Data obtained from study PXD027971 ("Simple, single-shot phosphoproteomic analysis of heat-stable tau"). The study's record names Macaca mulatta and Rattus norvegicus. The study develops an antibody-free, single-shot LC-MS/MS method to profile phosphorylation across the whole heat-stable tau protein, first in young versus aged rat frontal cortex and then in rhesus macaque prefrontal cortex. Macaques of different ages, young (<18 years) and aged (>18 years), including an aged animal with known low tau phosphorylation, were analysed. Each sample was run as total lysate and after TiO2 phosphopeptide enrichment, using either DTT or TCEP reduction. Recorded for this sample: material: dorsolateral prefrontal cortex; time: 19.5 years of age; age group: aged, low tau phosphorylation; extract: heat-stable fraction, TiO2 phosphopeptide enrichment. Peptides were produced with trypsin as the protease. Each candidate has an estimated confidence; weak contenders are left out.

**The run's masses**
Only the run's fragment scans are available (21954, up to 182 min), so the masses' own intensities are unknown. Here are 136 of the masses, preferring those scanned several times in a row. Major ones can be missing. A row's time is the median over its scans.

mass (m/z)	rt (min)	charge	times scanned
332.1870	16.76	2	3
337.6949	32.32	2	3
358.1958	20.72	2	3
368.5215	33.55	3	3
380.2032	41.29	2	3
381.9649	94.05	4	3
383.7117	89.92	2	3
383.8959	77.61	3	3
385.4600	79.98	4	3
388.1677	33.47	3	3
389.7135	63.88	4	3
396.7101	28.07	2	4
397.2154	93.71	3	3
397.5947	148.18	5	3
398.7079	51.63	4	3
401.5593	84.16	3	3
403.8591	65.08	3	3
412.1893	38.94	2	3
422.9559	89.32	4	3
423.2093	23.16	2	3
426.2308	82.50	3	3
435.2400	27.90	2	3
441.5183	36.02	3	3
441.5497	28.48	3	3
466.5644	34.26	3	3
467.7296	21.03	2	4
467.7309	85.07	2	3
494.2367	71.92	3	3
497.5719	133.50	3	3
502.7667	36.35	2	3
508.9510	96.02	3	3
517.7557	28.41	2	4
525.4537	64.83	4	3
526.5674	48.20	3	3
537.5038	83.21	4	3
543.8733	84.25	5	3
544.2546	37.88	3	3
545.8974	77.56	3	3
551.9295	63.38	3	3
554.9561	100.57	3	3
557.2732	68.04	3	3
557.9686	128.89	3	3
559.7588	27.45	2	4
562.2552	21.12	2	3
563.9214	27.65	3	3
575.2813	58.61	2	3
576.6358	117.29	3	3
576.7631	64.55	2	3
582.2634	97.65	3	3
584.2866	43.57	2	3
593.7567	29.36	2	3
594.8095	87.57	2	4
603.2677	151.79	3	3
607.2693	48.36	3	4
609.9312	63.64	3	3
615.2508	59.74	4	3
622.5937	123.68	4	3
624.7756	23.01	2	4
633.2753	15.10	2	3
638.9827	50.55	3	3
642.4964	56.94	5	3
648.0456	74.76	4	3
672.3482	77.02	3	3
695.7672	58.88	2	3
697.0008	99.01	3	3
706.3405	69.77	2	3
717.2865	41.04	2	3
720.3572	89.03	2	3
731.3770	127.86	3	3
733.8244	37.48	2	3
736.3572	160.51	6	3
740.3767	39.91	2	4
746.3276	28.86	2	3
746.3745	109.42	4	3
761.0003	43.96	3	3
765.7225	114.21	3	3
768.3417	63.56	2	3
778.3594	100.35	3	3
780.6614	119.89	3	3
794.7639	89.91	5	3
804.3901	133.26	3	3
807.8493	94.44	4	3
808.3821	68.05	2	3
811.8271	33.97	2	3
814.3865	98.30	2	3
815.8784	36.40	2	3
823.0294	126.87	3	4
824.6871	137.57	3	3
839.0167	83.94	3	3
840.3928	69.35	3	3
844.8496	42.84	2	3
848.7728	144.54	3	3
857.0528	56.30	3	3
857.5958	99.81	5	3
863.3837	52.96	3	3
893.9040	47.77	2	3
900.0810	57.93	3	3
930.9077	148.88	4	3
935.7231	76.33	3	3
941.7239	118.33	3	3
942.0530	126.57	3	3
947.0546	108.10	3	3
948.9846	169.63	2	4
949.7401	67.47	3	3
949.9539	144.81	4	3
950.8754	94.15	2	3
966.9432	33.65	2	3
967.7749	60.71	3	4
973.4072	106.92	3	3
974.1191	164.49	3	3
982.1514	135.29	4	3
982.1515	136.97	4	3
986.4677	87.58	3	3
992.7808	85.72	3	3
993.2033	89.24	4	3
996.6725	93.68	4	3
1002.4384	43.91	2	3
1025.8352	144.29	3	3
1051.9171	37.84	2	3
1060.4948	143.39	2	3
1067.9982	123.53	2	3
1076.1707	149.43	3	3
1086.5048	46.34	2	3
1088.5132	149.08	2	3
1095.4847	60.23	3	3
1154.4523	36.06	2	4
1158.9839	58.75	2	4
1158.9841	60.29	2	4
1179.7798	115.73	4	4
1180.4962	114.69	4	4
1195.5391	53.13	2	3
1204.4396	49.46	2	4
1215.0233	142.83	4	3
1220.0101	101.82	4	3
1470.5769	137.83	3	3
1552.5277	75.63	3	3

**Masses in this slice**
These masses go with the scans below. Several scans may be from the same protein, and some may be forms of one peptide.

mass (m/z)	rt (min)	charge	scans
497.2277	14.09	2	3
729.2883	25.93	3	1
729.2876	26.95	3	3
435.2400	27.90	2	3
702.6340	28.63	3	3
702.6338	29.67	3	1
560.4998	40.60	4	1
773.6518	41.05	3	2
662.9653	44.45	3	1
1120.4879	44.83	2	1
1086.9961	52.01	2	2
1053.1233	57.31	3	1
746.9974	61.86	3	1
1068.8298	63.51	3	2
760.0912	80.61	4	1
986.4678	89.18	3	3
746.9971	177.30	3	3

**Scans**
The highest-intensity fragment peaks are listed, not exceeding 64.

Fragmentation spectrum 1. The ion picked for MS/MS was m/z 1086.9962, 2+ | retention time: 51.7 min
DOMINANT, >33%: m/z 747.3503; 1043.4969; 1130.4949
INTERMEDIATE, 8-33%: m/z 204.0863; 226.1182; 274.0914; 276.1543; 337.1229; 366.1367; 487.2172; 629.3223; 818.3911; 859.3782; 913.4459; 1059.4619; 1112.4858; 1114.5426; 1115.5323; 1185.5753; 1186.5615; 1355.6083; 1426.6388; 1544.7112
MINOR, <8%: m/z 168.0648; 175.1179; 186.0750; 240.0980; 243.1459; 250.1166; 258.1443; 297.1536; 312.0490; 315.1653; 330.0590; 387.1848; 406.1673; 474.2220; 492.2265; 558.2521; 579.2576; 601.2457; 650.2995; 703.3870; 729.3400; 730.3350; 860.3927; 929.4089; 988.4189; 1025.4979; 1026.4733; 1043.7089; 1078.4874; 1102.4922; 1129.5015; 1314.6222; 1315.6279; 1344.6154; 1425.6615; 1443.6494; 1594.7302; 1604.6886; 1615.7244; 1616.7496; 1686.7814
Leading candidate: KGEGDAATEQ(deam)AAPQAPASSEEK (high, 99%)
Peak identities:
* 226.1182 = int PQ
* 258.1443 = y(2)-H2O+
* 276.1543 = y(2)+
* 297.1536 = b(3)-H2O+
* 315.1653 = b(3)+
* 387.1848 = y(3)-H2O+
* 474.2220 = y(4)-H2O+
* 487.2172 = b(5)+
* 492.2265 = y(4)+
* 558.2521 = b(6)+
* 579.2576 = y(5)+
* 601.2457 = int PASSEE
* 650.2995 = y(6)+
* 729.3400 = y(7)-H2O+
* 730.3350 = b(8)+
* 747.3503 = y(7)+
* 818.3911 = y(8)+
* 859.3782 = b(9)+
* 929.4089 = y(9)-NH3+
* 988.4189 = b(10)+
* 1025.4979 = y(10)-H2O+
* 1026.4733 = y(10)-NH3+
* 1043.4969 = y(10)+
* 1059.4619 = b(11)+
* 1078.4874 = p-NH3++
* 1102.4922 = a(12)+
* 1112.4858 = b(12)-H2O+
* 1114.5426 = y(11)+
* 1130.4949 = b(12)+
* 1185.5753 = y(12)+
* 1314.6222 = y(13)+
* 1315.6279 = y(13)+ isotope
* 1355.6083 = b(14)+
* 1425.6615 = y(14)-H2O+
* 1426.6388 = b(15)+
* 1443.6494 = y(14)+
* 1544.7112 = y(15)+
* 1594.7302 = b(17)+
* 1615.7244 = y(16)+
* 1686.7814 = y(17)+

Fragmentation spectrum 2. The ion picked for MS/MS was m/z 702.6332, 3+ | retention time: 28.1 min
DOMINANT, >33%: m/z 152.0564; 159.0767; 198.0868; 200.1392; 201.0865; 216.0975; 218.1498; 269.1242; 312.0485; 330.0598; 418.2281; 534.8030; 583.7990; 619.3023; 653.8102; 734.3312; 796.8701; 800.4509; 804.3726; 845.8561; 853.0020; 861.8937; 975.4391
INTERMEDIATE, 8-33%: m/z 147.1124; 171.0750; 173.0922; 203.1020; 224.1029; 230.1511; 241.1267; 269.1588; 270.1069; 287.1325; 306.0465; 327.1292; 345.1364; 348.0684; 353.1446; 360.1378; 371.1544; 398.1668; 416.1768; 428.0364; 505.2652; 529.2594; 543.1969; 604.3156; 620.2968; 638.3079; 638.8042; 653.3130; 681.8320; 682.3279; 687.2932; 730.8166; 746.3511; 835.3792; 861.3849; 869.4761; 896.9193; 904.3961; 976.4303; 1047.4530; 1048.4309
Leading candidate: AGSAETESATKAS(ph)TDNSPSSK (fairly high, 90%)
Peak identities:
* 147.1124 = y(1)+
* 159.0767 = int SA
* 173.0922 = int AT
* 198.0868 = b(3)-H2O+
* 200.1392 = int KA
* 201.0865 = int AE
* 216.0975 = b(3)+
* 230.1511 = int TK
* 269.1242 = b(4)-H2O+
* 287.1325 = b(4)+
* 360.1378 = int ETE
* 398.1668 = b(5)-H2O+
* 416.1768 = b(5)+
* 418.2281 = y(4)+
* 505.2652 = y(5)+
* 619.3023 = y(6)+
* 638.3079 = y(13)-H3PO4++
* 638.8042 = y(13)-H3PO4++ isotope
* 681.8320 = y(14)-H3PO4++
* 682.3279 = y(14)-H3PO4++ isotope
* 687.2932 = y(13)++
* 730.8166 = y(14)++
* 734.3312 = y(7)+
* 746.3511 = y(15)-H3PO4++
* 796.8701 = y(16)-H3PO4++
* 835.3792 = y(8)+
* 845.8561 = y(16)++
* 861.3849 = y(17)-H3PO4++
* 861.8937 = y(17)-H3PO4++ isotope
* 896.9193 = y(18)-H3PO4++
* 904.3961 = y(9)-H3PO4+
* 975.4391 = y(10)-H3PO4+

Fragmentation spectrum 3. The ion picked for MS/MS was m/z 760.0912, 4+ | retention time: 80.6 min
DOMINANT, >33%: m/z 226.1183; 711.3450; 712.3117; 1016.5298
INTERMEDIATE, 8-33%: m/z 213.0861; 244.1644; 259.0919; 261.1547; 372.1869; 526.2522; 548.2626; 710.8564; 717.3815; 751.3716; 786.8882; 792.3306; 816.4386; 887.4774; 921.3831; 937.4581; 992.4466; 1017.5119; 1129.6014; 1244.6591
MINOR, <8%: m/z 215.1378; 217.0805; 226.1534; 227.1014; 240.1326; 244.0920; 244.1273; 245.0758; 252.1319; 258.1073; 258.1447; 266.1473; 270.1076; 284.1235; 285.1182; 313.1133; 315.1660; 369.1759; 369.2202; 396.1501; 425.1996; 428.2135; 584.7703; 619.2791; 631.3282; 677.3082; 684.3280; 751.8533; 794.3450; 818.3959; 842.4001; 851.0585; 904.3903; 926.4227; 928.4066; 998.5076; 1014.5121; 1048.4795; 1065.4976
Leading candidate: ATAQPPTETGES(ph)SQAEENIEAVDETKPK (very low, 25%); or ATAQPPTETGESS(ph)QAEENIEAVDETKPK (very low, 20%); or ATAQPPT(ph)ETGESSQAEENIEAVDETKPK (very low, 20%); or ATAQPPTET(ph)GESSQAEENIEAVDETKPK (very low, 20%)
The peaks do not settle the modification site.
Peak identities (best match):
* 226.1183 = b(3)-H2O+
* 226.1534 = y(2)-H2O+
* 244.1273 = b(3)+
* 244.1644 = y(2)+
* 372.1869 = b(4)+
* 425.1996 = int PPTE
* 428.2135 = int NIEA
* 526.2522 = int PPTET
* 717.3815 = y(6)+
* 751.3716 = y(13)++
* 786.8882 = y(14)++
* 816.4386 = y(7)+
* 842.4001 = y(15)-NH3++
* 887.4774 = y(8)+
* 998.5076 = y(9)-H2O+
* 1016.5298 = y(9)+
* 1065.4976 = b(11)-H2O+
* 1129.6014 = y(10)+

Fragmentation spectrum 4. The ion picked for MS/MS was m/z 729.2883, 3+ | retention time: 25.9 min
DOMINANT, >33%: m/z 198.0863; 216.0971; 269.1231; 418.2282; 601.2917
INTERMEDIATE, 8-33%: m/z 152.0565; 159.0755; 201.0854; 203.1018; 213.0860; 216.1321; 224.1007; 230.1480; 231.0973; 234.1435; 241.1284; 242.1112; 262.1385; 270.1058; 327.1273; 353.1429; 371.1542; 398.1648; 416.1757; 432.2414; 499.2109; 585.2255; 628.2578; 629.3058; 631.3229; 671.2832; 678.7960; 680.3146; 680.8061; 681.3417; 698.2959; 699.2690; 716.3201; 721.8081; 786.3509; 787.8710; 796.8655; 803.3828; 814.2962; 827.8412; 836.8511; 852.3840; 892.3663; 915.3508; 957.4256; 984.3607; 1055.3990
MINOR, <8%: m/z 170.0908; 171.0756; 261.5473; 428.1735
Against scan 2, the neutral mass is about 79.97 Da heavier. The peaks in common include that scan's b(3)+, b(5)+ and y(4)+. Moved by the same mass: that scan's y(5)+ to 585.2255, y(6)+ to 699.2690, y(7)+ to 814.2962, y(8)+ to 915.3508.
Leading candidate: AGSAETESATKAS(ph)TDNS(ph)PSSK (fairly high, 90%)
Peak identities:
* 159.0755 = int SA
* 198.0863 = b(3)-H2O+
* 201.0854 = int AE
* 203.1018 = int ET-CO
* 213.0860 = int ET-H2O
* 216.0971 = b(3)+
* 216.1321 = y(2)-H2O+
* 230.1480 = int TK
* 231.0973 = int ET
* 234.1435 = y(2)+
* 269.1231 = b(4)-H2O+
* 398.1648 = b(5)-H2O+
* 416.1757 = b(5)+
* 418.2282 = y(4)+
* 499.2109 = b(6)-H2O+
* 585.2255 = y(5)+
* 601.2917 = y(6)-H3PO4+
* 628.2578 = b(7)-H2O+
* 699.2690 = y(6)+
* 716.3201 = y(7)-H3PO4+
* 721.8081 = y(14)-H3PO4++
* 814.2962 = y(7)+
* 836.8511 = y(16)-H3PO4++
* 915.3508 = y(8)+
* 984.3607 = y(9)-H3PO4+
* 1055.3990 = y(10)-H3PO4+

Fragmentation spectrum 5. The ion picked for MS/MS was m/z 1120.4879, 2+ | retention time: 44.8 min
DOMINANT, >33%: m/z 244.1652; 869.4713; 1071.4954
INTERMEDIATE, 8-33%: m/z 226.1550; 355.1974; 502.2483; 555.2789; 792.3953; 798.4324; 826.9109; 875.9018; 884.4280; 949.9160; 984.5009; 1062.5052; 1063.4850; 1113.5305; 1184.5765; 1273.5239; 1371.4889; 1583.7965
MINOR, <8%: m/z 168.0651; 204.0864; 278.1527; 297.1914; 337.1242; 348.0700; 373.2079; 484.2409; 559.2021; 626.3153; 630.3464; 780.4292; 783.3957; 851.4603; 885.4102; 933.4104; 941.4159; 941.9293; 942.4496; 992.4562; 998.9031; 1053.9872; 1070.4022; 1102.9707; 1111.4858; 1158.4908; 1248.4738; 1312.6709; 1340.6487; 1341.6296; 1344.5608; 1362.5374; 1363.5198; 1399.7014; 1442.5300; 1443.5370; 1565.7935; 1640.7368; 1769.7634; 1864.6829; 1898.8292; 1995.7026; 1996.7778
Leading candidate: AST(ph)DN(deam)SPSSKAEDAPAKEEPK (fairly high, 90%)
Peak identities:
* 226.1550 = y(2)-H2O+
* 244.1652 = y(2)+
* 297.1914 = int PAK
* 355.1974 = y(3)-H2O+
* 373.2079 = y(3)+
* 484.2409 = y(4)-H2O+
* 502.2483 = y(4)+
* 555.2789 = int PAKEE
* 559.2021 = b(6)-H3PO4+
* 630.3464 = y(5)+
* 780.4292 = y(7)-H2O+
* 783.3957 = y(15)-H2O++
* 792.3953 = y(15)++
* 798.4324 = y(7)+
* 826.9109 = y(16)-H2O++
* 851.4603 = y(8)-H2O+
* 869.4713 = y(8)+
* 884.4280 = y(17)-H2O++
* 941.9293 = y(18)-H2O++
* 949.9160 = b(19)-H3PO4++
* 984.5009 = y(9)+
* 992.4562 = y(19)-H3PO4++
* 998.9031 = b(19)++
* 1071.4954 = p-H3PO4++
* 1111.4858 = p-H2O++
* 1113.5305 = y(10)+
* 1158.4908 = b(12)-H3PO4+
* 1184.5765 = y(11)+
* 1273.5239 = b(13)-H3PO4+
* 1312.6709 = y(12)+
* 1344.5608 = b(14)-H3PO4+
* 1371.4889 = b(13)+
* 1399.7014 = y(13)+
* 1442.5300 = b(14)+
* 1443.5370 = b(14)+ isotope
* 1565.7935 = y(15)-H2O+
* 1583.7965 = y(15)+
* 1640.7368 = b(17)-H3PO4+
* 1769.7634 = b(18)-H3PO4+
* 1898.8292 = b(19)-H3PO4+
* 1996.7778 = b(19)+

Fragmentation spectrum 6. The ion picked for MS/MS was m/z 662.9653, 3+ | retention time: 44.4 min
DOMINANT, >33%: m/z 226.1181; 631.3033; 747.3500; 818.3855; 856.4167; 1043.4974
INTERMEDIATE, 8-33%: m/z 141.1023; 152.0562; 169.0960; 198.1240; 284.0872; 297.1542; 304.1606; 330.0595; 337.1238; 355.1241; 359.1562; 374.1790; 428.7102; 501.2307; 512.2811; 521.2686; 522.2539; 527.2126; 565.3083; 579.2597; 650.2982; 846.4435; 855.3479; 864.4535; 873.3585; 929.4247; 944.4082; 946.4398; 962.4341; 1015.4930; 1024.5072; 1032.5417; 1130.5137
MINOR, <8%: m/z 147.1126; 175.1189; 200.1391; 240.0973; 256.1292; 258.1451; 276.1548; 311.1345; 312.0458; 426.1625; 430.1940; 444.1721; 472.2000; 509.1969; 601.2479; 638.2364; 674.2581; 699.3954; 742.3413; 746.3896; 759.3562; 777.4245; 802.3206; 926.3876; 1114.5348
Against scan 1, the neutral mass is about 186.10 Da lighter. Shared peaks include that scan's y(2)+, y(5)+, y(6)+, y(7)+, y(8)+, y(10)+ and y(11)+. Shifted by that mass: scan 1's b(10)+ to 802.3206 (b(8)+ here), b(11)+ to 873.3585 (b(9)+ here).
Leading candidate: EGDAATEQAAPQAPASSEEK (high, 99%)
Peak identities:
* 141.1023 = int AP-CO
* 147.1126 = y(1)+
* 169.0960 = int AP
* 198.1240 = int PQ-CO
* 226.1181 = int PQ
* 256.1292 = int PAS
* 258.1451 = y(2)-H2O+
* 276.1548 = y(2)+
* 284.0872 = b(3)-H2O+
* 297.1542 = int APQ
* 355.1241 = b(4)-H2O+
* 359.1562 = int TEQ
* 374.1790 = y(7)++
* 426.1625 = b(5)-H2O+
* 430.1940 = int ATEQ
* 444.1721 = b(5)+
* 472.2000 = int PASSE
* 522.2539 = y(10)++
* 527.2126 = b(6)-H2O+
* 579.2597 = y(5)+
* 601.2479 = int PASSEE
* 650.2982 = y(6)+
* 674.2581 = b(7)+
* 747.3500 = y(7)+
* 802.3206 = b(8)+
* 818.3855 = y(8)+
* 855.3479 = b(9)-H2O+
* 873.3585 = b(9)+
* 926.3876 = b(10)-H2O+
* 929.4247 = y(19)++
* 946.4398 = y(9)+
* 1043.4974 = y(10)+
* 1114.5348 = y(11)+

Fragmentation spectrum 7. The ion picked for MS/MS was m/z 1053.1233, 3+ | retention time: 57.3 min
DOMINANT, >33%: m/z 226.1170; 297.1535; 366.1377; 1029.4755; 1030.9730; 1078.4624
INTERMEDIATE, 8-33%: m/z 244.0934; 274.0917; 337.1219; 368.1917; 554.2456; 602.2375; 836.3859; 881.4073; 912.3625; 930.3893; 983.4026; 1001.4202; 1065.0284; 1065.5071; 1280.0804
Leading candidate: GEGDAATEQAAPQAPASSEEKAGSAETES(ph)ATK selected as M+1 (very low, 15%); or GEGDAATEQAAPQAPASS(ph)EEKAGSAETESATK selected as M+1 (very low, 10%); or GEGDAATEQAAPQAPAS(ph)SEEKAGSAETESATK selected as M+1 (very low, 10%); or GEGDAATEQAAPQAPASSEEKAGS(ph)AETESATK selected as M+1 (very low, 10%); or other (low, 55%)
The peaks do not settle the modification site.
Peak identities (best match):
* 226.1170 = int PQ
* 244.0934 = b(3)+
* 368.1917 = int QAAP
* 602.2375 = b(7)+
* 881.4073 = y(18)-H3PO4++
* 912.3625 = b(10)-H2O+
* 930.3893 = b(10)+
* 983.4026 = b(11)-H2O+
* 1001.4202 = b(11)+
* 1029.4755 = y(21)-H3PO4++
* 1078.4624 = y(21)++

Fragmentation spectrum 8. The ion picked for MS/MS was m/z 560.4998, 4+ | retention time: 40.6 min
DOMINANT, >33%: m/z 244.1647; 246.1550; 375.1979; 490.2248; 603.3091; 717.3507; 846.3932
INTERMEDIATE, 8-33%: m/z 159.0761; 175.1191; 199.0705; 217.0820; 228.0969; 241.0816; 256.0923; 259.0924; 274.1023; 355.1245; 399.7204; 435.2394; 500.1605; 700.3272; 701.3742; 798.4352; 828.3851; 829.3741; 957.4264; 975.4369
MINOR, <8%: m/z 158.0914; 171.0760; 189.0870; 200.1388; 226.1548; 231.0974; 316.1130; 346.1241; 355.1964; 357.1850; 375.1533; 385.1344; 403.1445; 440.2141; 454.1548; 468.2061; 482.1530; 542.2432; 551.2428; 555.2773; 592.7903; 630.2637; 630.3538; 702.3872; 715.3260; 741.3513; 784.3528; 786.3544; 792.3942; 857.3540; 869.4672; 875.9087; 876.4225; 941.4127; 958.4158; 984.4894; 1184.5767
Against scan 5, the neutral mass is about 0.99 Da lighter. Recurring here: scan 5's y(2)+, y(5)+, y(7)+, y(8)+, y(9)+, y(11)+ and y(15)++.
Leading candidate: ASTDNS(ph)PSSKAEDAPAKEEPK (fairly high, 90%)
Peak identities:
* 159.0761 = b(2)+
* 226.1548 = y(2)-H2O+
* 244.1647 = y(2)+
* 355.1964 = y(3)-H2O+
* 375.1533 = b(4)+
* 399.7204 = y(7)++
* 435.2394 = y(8)++
* 592.7903 = y(11)++
* 630.3538 = y(5)+
* 701.3742 = y(6)+
* 792.3942 = y(15)++
* 798.4352 = y(7)+
* 869.4672 = y(8)+
* 875.9087 = y(16)++
* 957.4264 = b(10)-H3PO4+
* 984.4894 = y(9)+
* 1184.5767 = y(11)+

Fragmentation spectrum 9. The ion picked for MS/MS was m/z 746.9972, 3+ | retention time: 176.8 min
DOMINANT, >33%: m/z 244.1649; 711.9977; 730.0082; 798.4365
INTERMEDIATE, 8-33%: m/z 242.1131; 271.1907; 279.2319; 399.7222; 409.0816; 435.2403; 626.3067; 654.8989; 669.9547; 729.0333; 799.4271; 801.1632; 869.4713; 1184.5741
Leading candidate: ASTDNS(ph)PSSKAEDAPAKEEPK (very low, 35%); or ASTDNSPS(ph)SKAEDAPAKEEPK (very low, 10%); or ASTDNSPSS(ph)KAEDAPAKEEPK (very low, 5%); or other (low, 50%)
The peaks do not settle the modification site.
Peak identities (best match):
* 242.1131 = b(3)-H2O+
* 244.1649 = y(2)+
* 399.7222 = y(7)++
* 435.2403 = y(8)++
* 798.4365 = y(7)+
* 869.4713 = y(8)+
* 1184.5741 = y(11)+

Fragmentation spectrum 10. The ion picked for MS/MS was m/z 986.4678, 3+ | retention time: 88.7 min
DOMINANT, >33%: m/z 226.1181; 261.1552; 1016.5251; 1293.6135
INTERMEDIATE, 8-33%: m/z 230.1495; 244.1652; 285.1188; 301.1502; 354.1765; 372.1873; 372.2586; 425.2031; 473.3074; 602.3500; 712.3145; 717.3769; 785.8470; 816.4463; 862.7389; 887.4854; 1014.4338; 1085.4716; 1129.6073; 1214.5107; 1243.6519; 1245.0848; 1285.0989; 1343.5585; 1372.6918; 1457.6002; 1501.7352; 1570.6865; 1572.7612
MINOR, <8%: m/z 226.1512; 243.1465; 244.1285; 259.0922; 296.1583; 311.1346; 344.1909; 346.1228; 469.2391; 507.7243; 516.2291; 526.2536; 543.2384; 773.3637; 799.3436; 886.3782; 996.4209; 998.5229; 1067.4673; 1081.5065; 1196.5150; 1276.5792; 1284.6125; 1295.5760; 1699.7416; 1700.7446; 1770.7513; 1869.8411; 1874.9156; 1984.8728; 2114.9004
Leading candidate: ATAQPPTETGESSQAEENIEAVDETKPK (high, 99%)
Peak identities:
* 226.1181 = b(3)-H2O+
* 230.1495 = int TK
* 244.1285 = b(3)+
* 244.1652 = y(2)+
* 259.0922 = int EE
* 296.1583 = int PPT
* 301.1502 = int TAQ
* 344.1909 = a(4)+
* 346.1228 = int DET
* 354.1765 = b(4)-H2O+
* 372.1873 = b(4)+
* 372.2586 = y(3)+
* 425.2031 = int PPTE
* 469.2391 = b(5)+
* 473.3074 = y(4)+
* 526.2536 = int PPTET
* 602.3500 = y(5)+
* 717.3769 = y(6)+
* 816.4463 = y(7)+
* 887.4854 = y(8)+
* 998.5229 = y(9)-H2O+
* 1016.5251 = y(9)+
* 1081.5065 = y(20)++
* 1129.6073 = y(10)+
* 1243.6519 = y(11)+
* 1245.0848 = y(23)++
* 1285.0989 = y(24)-NH3++
* 1293.6135 = y(24)++
* 1372.6918 = y(12)+
* 1501.7352 = y(13)+
* 1572.7612 = y(14)+

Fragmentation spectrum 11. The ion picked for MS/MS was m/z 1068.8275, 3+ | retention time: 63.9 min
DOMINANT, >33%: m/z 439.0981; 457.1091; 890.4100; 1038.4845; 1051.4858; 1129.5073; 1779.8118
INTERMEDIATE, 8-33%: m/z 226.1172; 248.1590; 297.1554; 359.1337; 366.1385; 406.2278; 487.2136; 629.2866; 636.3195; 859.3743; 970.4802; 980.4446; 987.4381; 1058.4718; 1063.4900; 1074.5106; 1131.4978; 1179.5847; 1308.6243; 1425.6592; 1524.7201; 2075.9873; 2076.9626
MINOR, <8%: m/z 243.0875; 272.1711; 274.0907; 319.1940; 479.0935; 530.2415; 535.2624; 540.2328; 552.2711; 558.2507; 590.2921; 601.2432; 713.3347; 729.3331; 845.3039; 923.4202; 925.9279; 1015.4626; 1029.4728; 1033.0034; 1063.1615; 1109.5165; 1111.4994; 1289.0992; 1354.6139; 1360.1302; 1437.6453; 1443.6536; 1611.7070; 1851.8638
Relative to scan 1, the neutral mass is about 1031.48 Da heavier. Shared peaks include that scan's b(5)+, b(6)+ and b(9)+.
Leading candidate: KGEGDAATEQAAPQAPASSEEKAGSAETESATK (high, 99%)
Peak identities:
* 226.1172 = int PQ
* 248.1590 = y(2)+
* 297.1554 = b(3)-H2O+
* 319.1940 = y(3)+
* 406.2278 = y(4)+
* 487.2136 = b(5)+
* 535.2624 = y(5)+
* 540.2328 = b(6)-H2O+
* 552.2711 = int PQAPAS
* 558.2507 = b(6)+
* 590.2921 = y(12)++
* 601.2432 = int PASSEE
* 629.2866 = b(7)+
* 636.3195 = y(6)+
* 713.3347 = b(15)++
* 859.3743 = b(9)+
* 890.4100 = y(18)++
* 923.4202 = y(9)+
* 925.9279 = y(19)++
* 980.4446 = y(10)+
* 987.4381 = b(10)+
* 1029.4728 = y(21)-H2O++
* 1038.4845 = y(21)++
* 1051.4858 = y(11)+
* 1058.4718 = b(11)+
* 1063.1615 = p-NH3+++
* 1063.4900 = p-NH3+++ isotope
* 1109.5165 = y(23)++
* 1111.4994 = b(12)-H2O+
* 1129.5073 = b(12)+
* 1179.5847 = y(12)+
* 1308.6243 = y(13)+
* 1354.6139 = b(14)+
* 1425.6592 = b(15)+
* 1437.6453 = y(14)+
* 1443.6536 = b(30)++
* 1524.7201 = y(15)+
* 1611.7070 = y(16)+
* 1779.8118 = y(18)+
* 2075.9873 = y(21)+

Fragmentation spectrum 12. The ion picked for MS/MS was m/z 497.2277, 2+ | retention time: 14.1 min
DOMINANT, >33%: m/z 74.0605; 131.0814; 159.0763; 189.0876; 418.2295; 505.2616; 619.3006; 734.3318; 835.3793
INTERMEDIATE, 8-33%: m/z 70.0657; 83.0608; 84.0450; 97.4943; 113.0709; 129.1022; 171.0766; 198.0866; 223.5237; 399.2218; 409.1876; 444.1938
Against scan 2, this peptide measures about 1112.44 Da lighter. The peaks in common include that scan's y(4)+, y(5)+, y(6)+, y(7)+ and y(8)+.
Leading candidate: ASTDNSPSSK (high, 99%)
Peak identities:
* 70.0657 = P immonium
* 74.0605 = T immonium
* 129.1022 = y(1)-H2O+
* 131.0814 = a(2)+
* 159.0763 = b(2)+
* 171.0766 = int ST-H2O
* 189.0876 = int ST
* 409.1876 = y(8)-H2O++
* 418.2295 = y(4)+
* 505.2616 = y(5)+
* 619.3006 = y(6)+
* 734.3318 = y(7)+
* 835.3793 = y(8)+

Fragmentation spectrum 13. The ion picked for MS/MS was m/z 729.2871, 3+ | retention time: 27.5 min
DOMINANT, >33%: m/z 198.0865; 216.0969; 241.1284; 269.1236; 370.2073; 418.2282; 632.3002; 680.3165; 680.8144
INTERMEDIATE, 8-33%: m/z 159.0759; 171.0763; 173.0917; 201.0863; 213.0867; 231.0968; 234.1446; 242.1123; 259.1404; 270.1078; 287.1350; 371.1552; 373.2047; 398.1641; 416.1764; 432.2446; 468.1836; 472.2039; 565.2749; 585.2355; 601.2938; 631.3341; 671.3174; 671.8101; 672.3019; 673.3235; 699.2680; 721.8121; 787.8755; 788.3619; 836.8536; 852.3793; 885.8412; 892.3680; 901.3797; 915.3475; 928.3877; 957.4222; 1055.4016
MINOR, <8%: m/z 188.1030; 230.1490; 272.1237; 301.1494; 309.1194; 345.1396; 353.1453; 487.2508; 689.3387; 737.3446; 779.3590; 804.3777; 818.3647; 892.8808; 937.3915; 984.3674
The same precursor as scan 4, but 2 min later. The peaks in common include that scan's b(3)+, b(5)+, y(2)+, y(4)+, y(6)+ and y(8)+.
Leading candidate: AGSAETESATKAS(ph)TDNS(ph)PSSK (fairly high, 85%); or AGSAETESATKAST(ph)DNS(ph)PSSK (very low, 5%)
The peaks do not settle the modification site.
Peak identities (best match):
* 159.0759 = int SA
* 173.0917 = int AT
* 188.1030 = a(3)+
* 198.0865 = b(3)-H2O+
* 201.0863 = int AE
* 213.0867 = int ET-H2O
* 216.0969 = b(3)+
* 230.1490 = int TK
* 231.0968 = int ET
* 234.1446 = y(2)+
* 259.1404 = a(4)+
* 269.1236 = b(4)-H2O+
* 272.1237 = int PSS
* 287.1350 = b(4)+
* 301.1494 = y(6)-H3PO4++
* 345.1396 = int GSAE
* 398.1641 = b(5)-H2O+
* 416.1764 = b(5)+
* 418.2282 = y(4)+
* 468.1836 = int TKAS(ph)
* 487.2508 = y(5)-H3PO4+
* 601.2938 = y(6)-H3PO4+
* 699.2680 = y(6)+
* 721.8121 = y(14)-H3PO4++
* 836.8536 = y(16)-H3PO4++
* 885.8412 = y(16)++
* 901.3797 = y(17)-H3PO4++
* 915.3475 = y(8)+
* 984.3674 = y(9)-H3PO4+
* 1055.4016 = y(10)-H3PO4+

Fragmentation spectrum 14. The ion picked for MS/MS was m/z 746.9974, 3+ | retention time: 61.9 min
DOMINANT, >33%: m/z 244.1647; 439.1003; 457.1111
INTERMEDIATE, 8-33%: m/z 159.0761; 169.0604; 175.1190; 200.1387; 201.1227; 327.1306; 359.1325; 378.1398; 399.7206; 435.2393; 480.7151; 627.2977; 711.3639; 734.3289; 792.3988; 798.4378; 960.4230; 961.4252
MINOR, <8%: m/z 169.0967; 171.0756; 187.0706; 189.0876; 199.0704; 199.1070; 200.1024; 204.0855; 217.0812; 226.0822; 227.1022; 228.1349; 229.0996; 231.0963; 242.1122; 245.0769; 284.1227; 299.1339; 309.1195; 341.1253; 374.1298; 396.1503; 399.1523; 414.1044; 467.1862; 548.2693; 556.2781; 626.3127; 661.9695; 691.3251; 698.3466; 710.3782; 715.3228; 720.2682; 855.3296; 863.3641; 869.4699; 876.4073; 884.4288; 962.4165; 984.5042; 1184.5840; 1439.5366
Same neutral mass as scan 8, in a different charge state, but 21 min later. Shared peaks include that scan's y(2)+, y(7)+, y(7)++, y(8)+, y(8)++, y(9)+, y(11)+ and y(15)++.
Leading candidate: ASTDNS(ph)PSSKAEDAPAKEEPK (medium, 80%); or AST(ph)DNSPSSKAEDAPAKEEPK (very low, 5%)
The peaks do not settle the modification site.
Peak identities (best match):
* 159.0761 = b(2)+
* 242.1122 = b(3)-H2O+
* 244.1647 = y(2)+
* 284.1227 = int DAP
* 399.7206 = y(7)++
* 435.2393 = y(8)++
* 548.2693 = y(10)-H2O++
* 792.3988 = y(15)++
* 798.4378 = y(7)+
* 869.4699 = y(8)+
* 984.5042 = y(9)+
* 1184.5840 = y(11)+

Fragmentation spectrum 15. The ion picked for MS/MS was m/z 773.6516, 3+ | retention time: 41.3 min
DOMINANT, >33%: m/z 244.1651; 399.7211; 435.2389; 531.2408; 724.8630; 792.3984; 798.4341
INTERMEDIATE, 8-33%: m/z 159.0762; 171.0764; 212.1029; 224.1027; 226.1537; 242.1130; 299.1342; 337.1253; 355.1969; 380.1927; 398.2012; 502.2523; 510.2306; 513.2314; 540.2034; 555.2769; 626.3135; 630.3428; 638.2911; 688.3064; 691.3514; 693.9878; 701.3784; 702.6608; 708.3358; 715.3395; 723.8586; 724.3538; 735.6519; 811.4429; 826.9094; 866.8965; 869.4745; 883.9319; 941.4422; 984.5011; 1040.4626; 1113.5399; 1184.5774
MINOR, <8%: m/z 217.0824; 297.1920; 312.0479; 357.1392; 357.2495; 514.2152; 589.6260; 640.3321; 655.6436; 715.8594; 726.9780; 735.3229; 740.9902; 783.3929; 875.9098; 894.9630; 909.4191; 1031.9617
Against scan 8, this peptide measures about 79.96 Da heavier. Recurring here: scan 8's y(6)+, y(7)+, y(7)++, y(8)+, y(8)++, y(9)+, y(11)+ and y(15)++.
Leading candidate: AST(ph)DNS(ph)PSSKAEDAPAKEEPK (medium, 75%); or AS(ph)TDNS(ph)PSSKAEDAPAKEEPK (very low, 10%); or AST(ph)DNSPSS(ph)KAEDAPAKEEPK (very low, 10%)
The peaks do not settle the modification site.
Peak identities (best match):
* 159.0762 = b(2)+
* 226.1537 = y(2)-H2O+
* 242.1130 = b(3)-H3PO4+
* 244.1651 = y(2)+
* 297.1920 = int PAK
* 355.1969 = y(3)-H2O+
* 357.1392 = b(4)-H3PO4+
* 399.7211 = y(7)++
* 435.2389 = y(8)++
* 502.2523 = y(4)+
* 555.2769 = int PAKEE
* 630.3428 = y(5)+
* 691.3514 = y(13)-H2O++
* 701.3784 = y(6)+
* 740.9902 = p-H3PO4+++
* 783.3929 = y(15)-H2O++
* 792.3984 = y(15)++
* 798.4341 = y(7)+
* 826.9094 = y(16)-H3PO4++
* 866.8965 = y(16)-H2O++
* 869.4745 = y(8)+
* 883.9319 = y(17)-H3PO4++
* 941.4422 = y(18)-H3PO4++
* 984.5011 = y(9)+
* 1113.5399 = y(10)+
* 1184.5774 = y(11)+

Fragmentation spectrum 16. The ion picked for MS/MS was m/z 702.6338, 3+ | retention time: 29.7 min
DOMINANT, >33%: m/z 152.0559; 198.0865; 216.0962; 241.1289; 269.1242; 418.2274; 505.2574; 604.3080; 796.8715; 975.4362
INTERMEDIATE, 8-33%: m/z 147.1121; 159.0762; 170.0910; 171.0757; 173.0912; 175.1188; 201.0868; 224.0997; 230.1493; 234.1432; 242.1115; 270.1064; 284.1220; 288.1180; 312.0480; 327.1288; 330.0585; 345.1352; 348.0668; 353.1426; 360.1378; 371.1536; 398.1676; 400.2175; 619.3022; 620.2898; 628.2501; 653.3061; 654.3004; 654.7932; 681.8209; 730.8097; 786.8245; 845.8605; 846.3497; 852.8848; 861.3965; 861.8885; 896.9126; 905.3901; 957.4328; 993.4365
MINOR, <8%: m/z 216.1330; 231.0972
The same precursor as scan 2, but 2 min later. The peaks in common include scan 2's b(3)+, y(1)+, y(4)+, y(5)+, y(6)+, y(14)++ and y(16)++.
Leading candidate: AGSAETESATKAS(ph)TDNSPSSK (low, 55%); or AGSAETESATKAST(ph)DNSPSSK (very low, 35%); or AGSAETES(ph)ATKASTDNSPSSK (very low, 5%)
The peaks do not settle the modification site.
Peak identities (best match):
* 147.1121 = y(1)+
* 159.0762 = int SA
* 173.0912 = int AT
* 198.0865 = b(3)-H2O+
* 201.0868 = int AE
* 216.0962 = b(3)+
* 216.1330 = y(2)-H2O+
* 230.1493 = int TK
* 231.0972 = int ET
* 234.1432 = y(2)+
* 269.1242 = b(4)-H2O+
* 270.1064 = int SAE-H2O
* 288.1180 = int SAE
* 360.1378 = int ETE
* 398.1676 = b(5)-H2O+
* 400.2175 = y(4)-H2O+
* 418.2274 = y(4)+
* 505.2574 = y(5)+
* 619.3022 = y(6)+
* 628.2501 = b(7)-H2O+
* 681.8209 = y(14)-H3PO4++
* 730.8097 = y(14)++
* 786.8245 = y(15)-NH3++
* 796.8715 = y(16)-H3PO4++
* 845.8605 = y(16)++
* 861.3965 = y(17)-H3PO4++
* 896.9126 = y(18)-H3PO4++
* 905.3901 = b(10)+
* 975.4362 = y(10)-H3PO4+

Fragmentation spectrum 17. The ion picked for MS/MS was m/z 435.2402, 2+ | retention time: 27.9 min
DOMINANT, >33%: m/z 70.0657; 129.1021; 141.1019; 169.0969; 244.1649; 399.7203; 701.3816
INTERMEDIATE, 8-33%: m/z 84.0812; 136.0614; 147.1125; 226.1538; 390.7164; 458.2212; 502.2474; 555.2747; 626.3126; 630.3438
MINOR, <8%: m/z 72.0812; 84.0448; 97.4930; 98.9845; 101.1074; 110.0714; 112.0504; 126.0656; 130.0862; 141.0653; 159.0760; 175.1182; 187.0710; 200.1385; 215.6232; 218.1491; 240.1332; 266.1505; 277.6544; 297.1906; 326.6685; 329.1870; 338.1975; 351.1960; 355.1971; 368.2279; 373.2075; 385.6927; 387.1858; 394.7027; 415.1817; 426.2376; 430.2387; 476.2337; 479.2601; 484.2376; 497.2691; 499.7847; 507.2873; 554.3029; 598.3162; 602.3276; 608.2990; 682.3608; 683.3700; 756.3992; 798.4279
Against scan 8, this peptide measures about 1369.50 Da lighter. Recurring here: that scan's y(2)+, y(5)+, y(6)+, y(7)+ and y(7)++.
Leading candidate: APAKEEPK (high, 99%)
Peak identities:
* 70.0657 = P immonium
* 84.0448 = E-H2O immonium
* 84.0812 = K-NH3 immonium
* 101.1074 = K immonium
* 129.1021 = y(1)-H2O+
* 130.0862 = y(1)-NH3+
* 141.1019 = a(2)+
* 147.1125 = y(1)+
* 169.0969 = b(2)+
* 200.1385 = int AK
* 226.1538 = y(2)-H2O+
* 240.1332 = b(3)+
* 244.1649 = y(2)+
* 297.1906 = int PAK
* 351.1960 = y(6)++
* 355.1971 = y(3)-H2O+
* 368.2279 = b(4)+
* 373.2075 = y(3)+
* 387.1858 = int KEE
* 390.7164 = y(7)-H2O++
* 399.7203 = y(7)++
* 426.2376 = p-H2O++
* 458.2212 = int AKEE
* 479.2601 = b(5)-H2O+
* 484.2376 = y(4)-H2O+
* 497.2691 = b(5)+
* 502.2474 = y(4)+
* 555.2747 = int PAKEE
* 598.3162 = a(6)+
* 608.2990 = b(6)-H2O+
* 626.3126 = b(6)+
* 630.3438 = y(5)+
* 683.3700 = y(6)-H2O+
* 701.3816 = y(6)+
* 798.4279 = y(7)+

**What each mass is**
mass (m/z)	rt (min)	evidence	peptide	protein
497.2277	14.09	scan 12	ASTDNSPSSK	Neuromodulin (G7MKD0)
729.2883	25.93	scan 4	AGSAETESATKAS(ph)TDNS(ph)PSSK	Neuromodulin (G7MKD0)
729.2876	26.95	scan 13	AGSAETESATKAS(ph)TDNS(ph)PSSK (site uncertain)	Neuromodulin (G7MKD0)
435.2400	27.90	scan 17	APAKEEPK	Neuromodulin (G7MKD0)
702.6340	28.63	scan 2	AGSAETESATKAS(ph)TDNSPSSK	Neuromodulin (G7MKD0)
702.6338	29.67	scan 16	AGSAETESATKAS(ph)TDNSPSSK (site uncertain)	Neuromodulin (G7MKD0)
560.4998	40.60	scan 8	ASTDNS(ph)PSSKAEDAPAKEEPK	Neuromodulin (G7MKD0)
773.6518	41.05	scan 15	AST(ph)DNS(ph)PSSKAEDAPAKEEPK (site uncertain)	Neuromodulin (G7MKD0)
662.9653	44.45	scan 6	EGDAATEQAAPQAPASSEEK	Neuromodulin (G7MKD0)
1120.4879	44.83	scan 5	AST(ph)DN(deam)SPSSKAEDAPAKEEPK	Neuromodulin (G7MKD0)
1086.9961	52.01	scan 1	KGEGDAATEQ(deam)AAPQAPASSEEK	Neuromodulin (G7MKD0)
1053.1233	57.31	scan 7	GEGDAATEQAAPQAPASSEEKAGSAETES(ph)ATK selected as M+1 (only a guess)	Neuromodulin (G7MKD0), if the peptide is right
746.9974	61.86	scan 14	ASTDNS(ph)PSSKAEDAPAKEEPK (site uncertain)	Neuromodulin (G7MKD0)
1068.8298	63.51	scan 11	KGEGDAATEQAAPQAPASSEEKAGSAETESATK	Neuromodulin (G7MKD0)
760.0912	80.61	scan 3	ATAQPPTETGES(ph)SQAEENIEAVDETKPK (site uncertain)	Neuromodulin (G7MKD0)
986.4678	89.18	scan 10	ATAQPPTETGESSQAEENIEAVDETKPK	Neuromodulin (G7MKD0)
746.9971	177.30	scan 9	ASTDNS(ph)PSSKAEDAPAKEEPK (only a guess)	Neuromodulin (G7MKD0), if the peptide is right

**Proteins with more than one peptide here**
- Scans 1, 2, 3, 4, 5, 6, 8, 10, 11, 12, 13, 14, 15, 16 and 17: 8 peptides of Neuromodulin (EGK_11312, G7MKD0). These scans cover residues 150-203 and 228-255 of its 275 residues. Scans 7 and 9 may belong here too.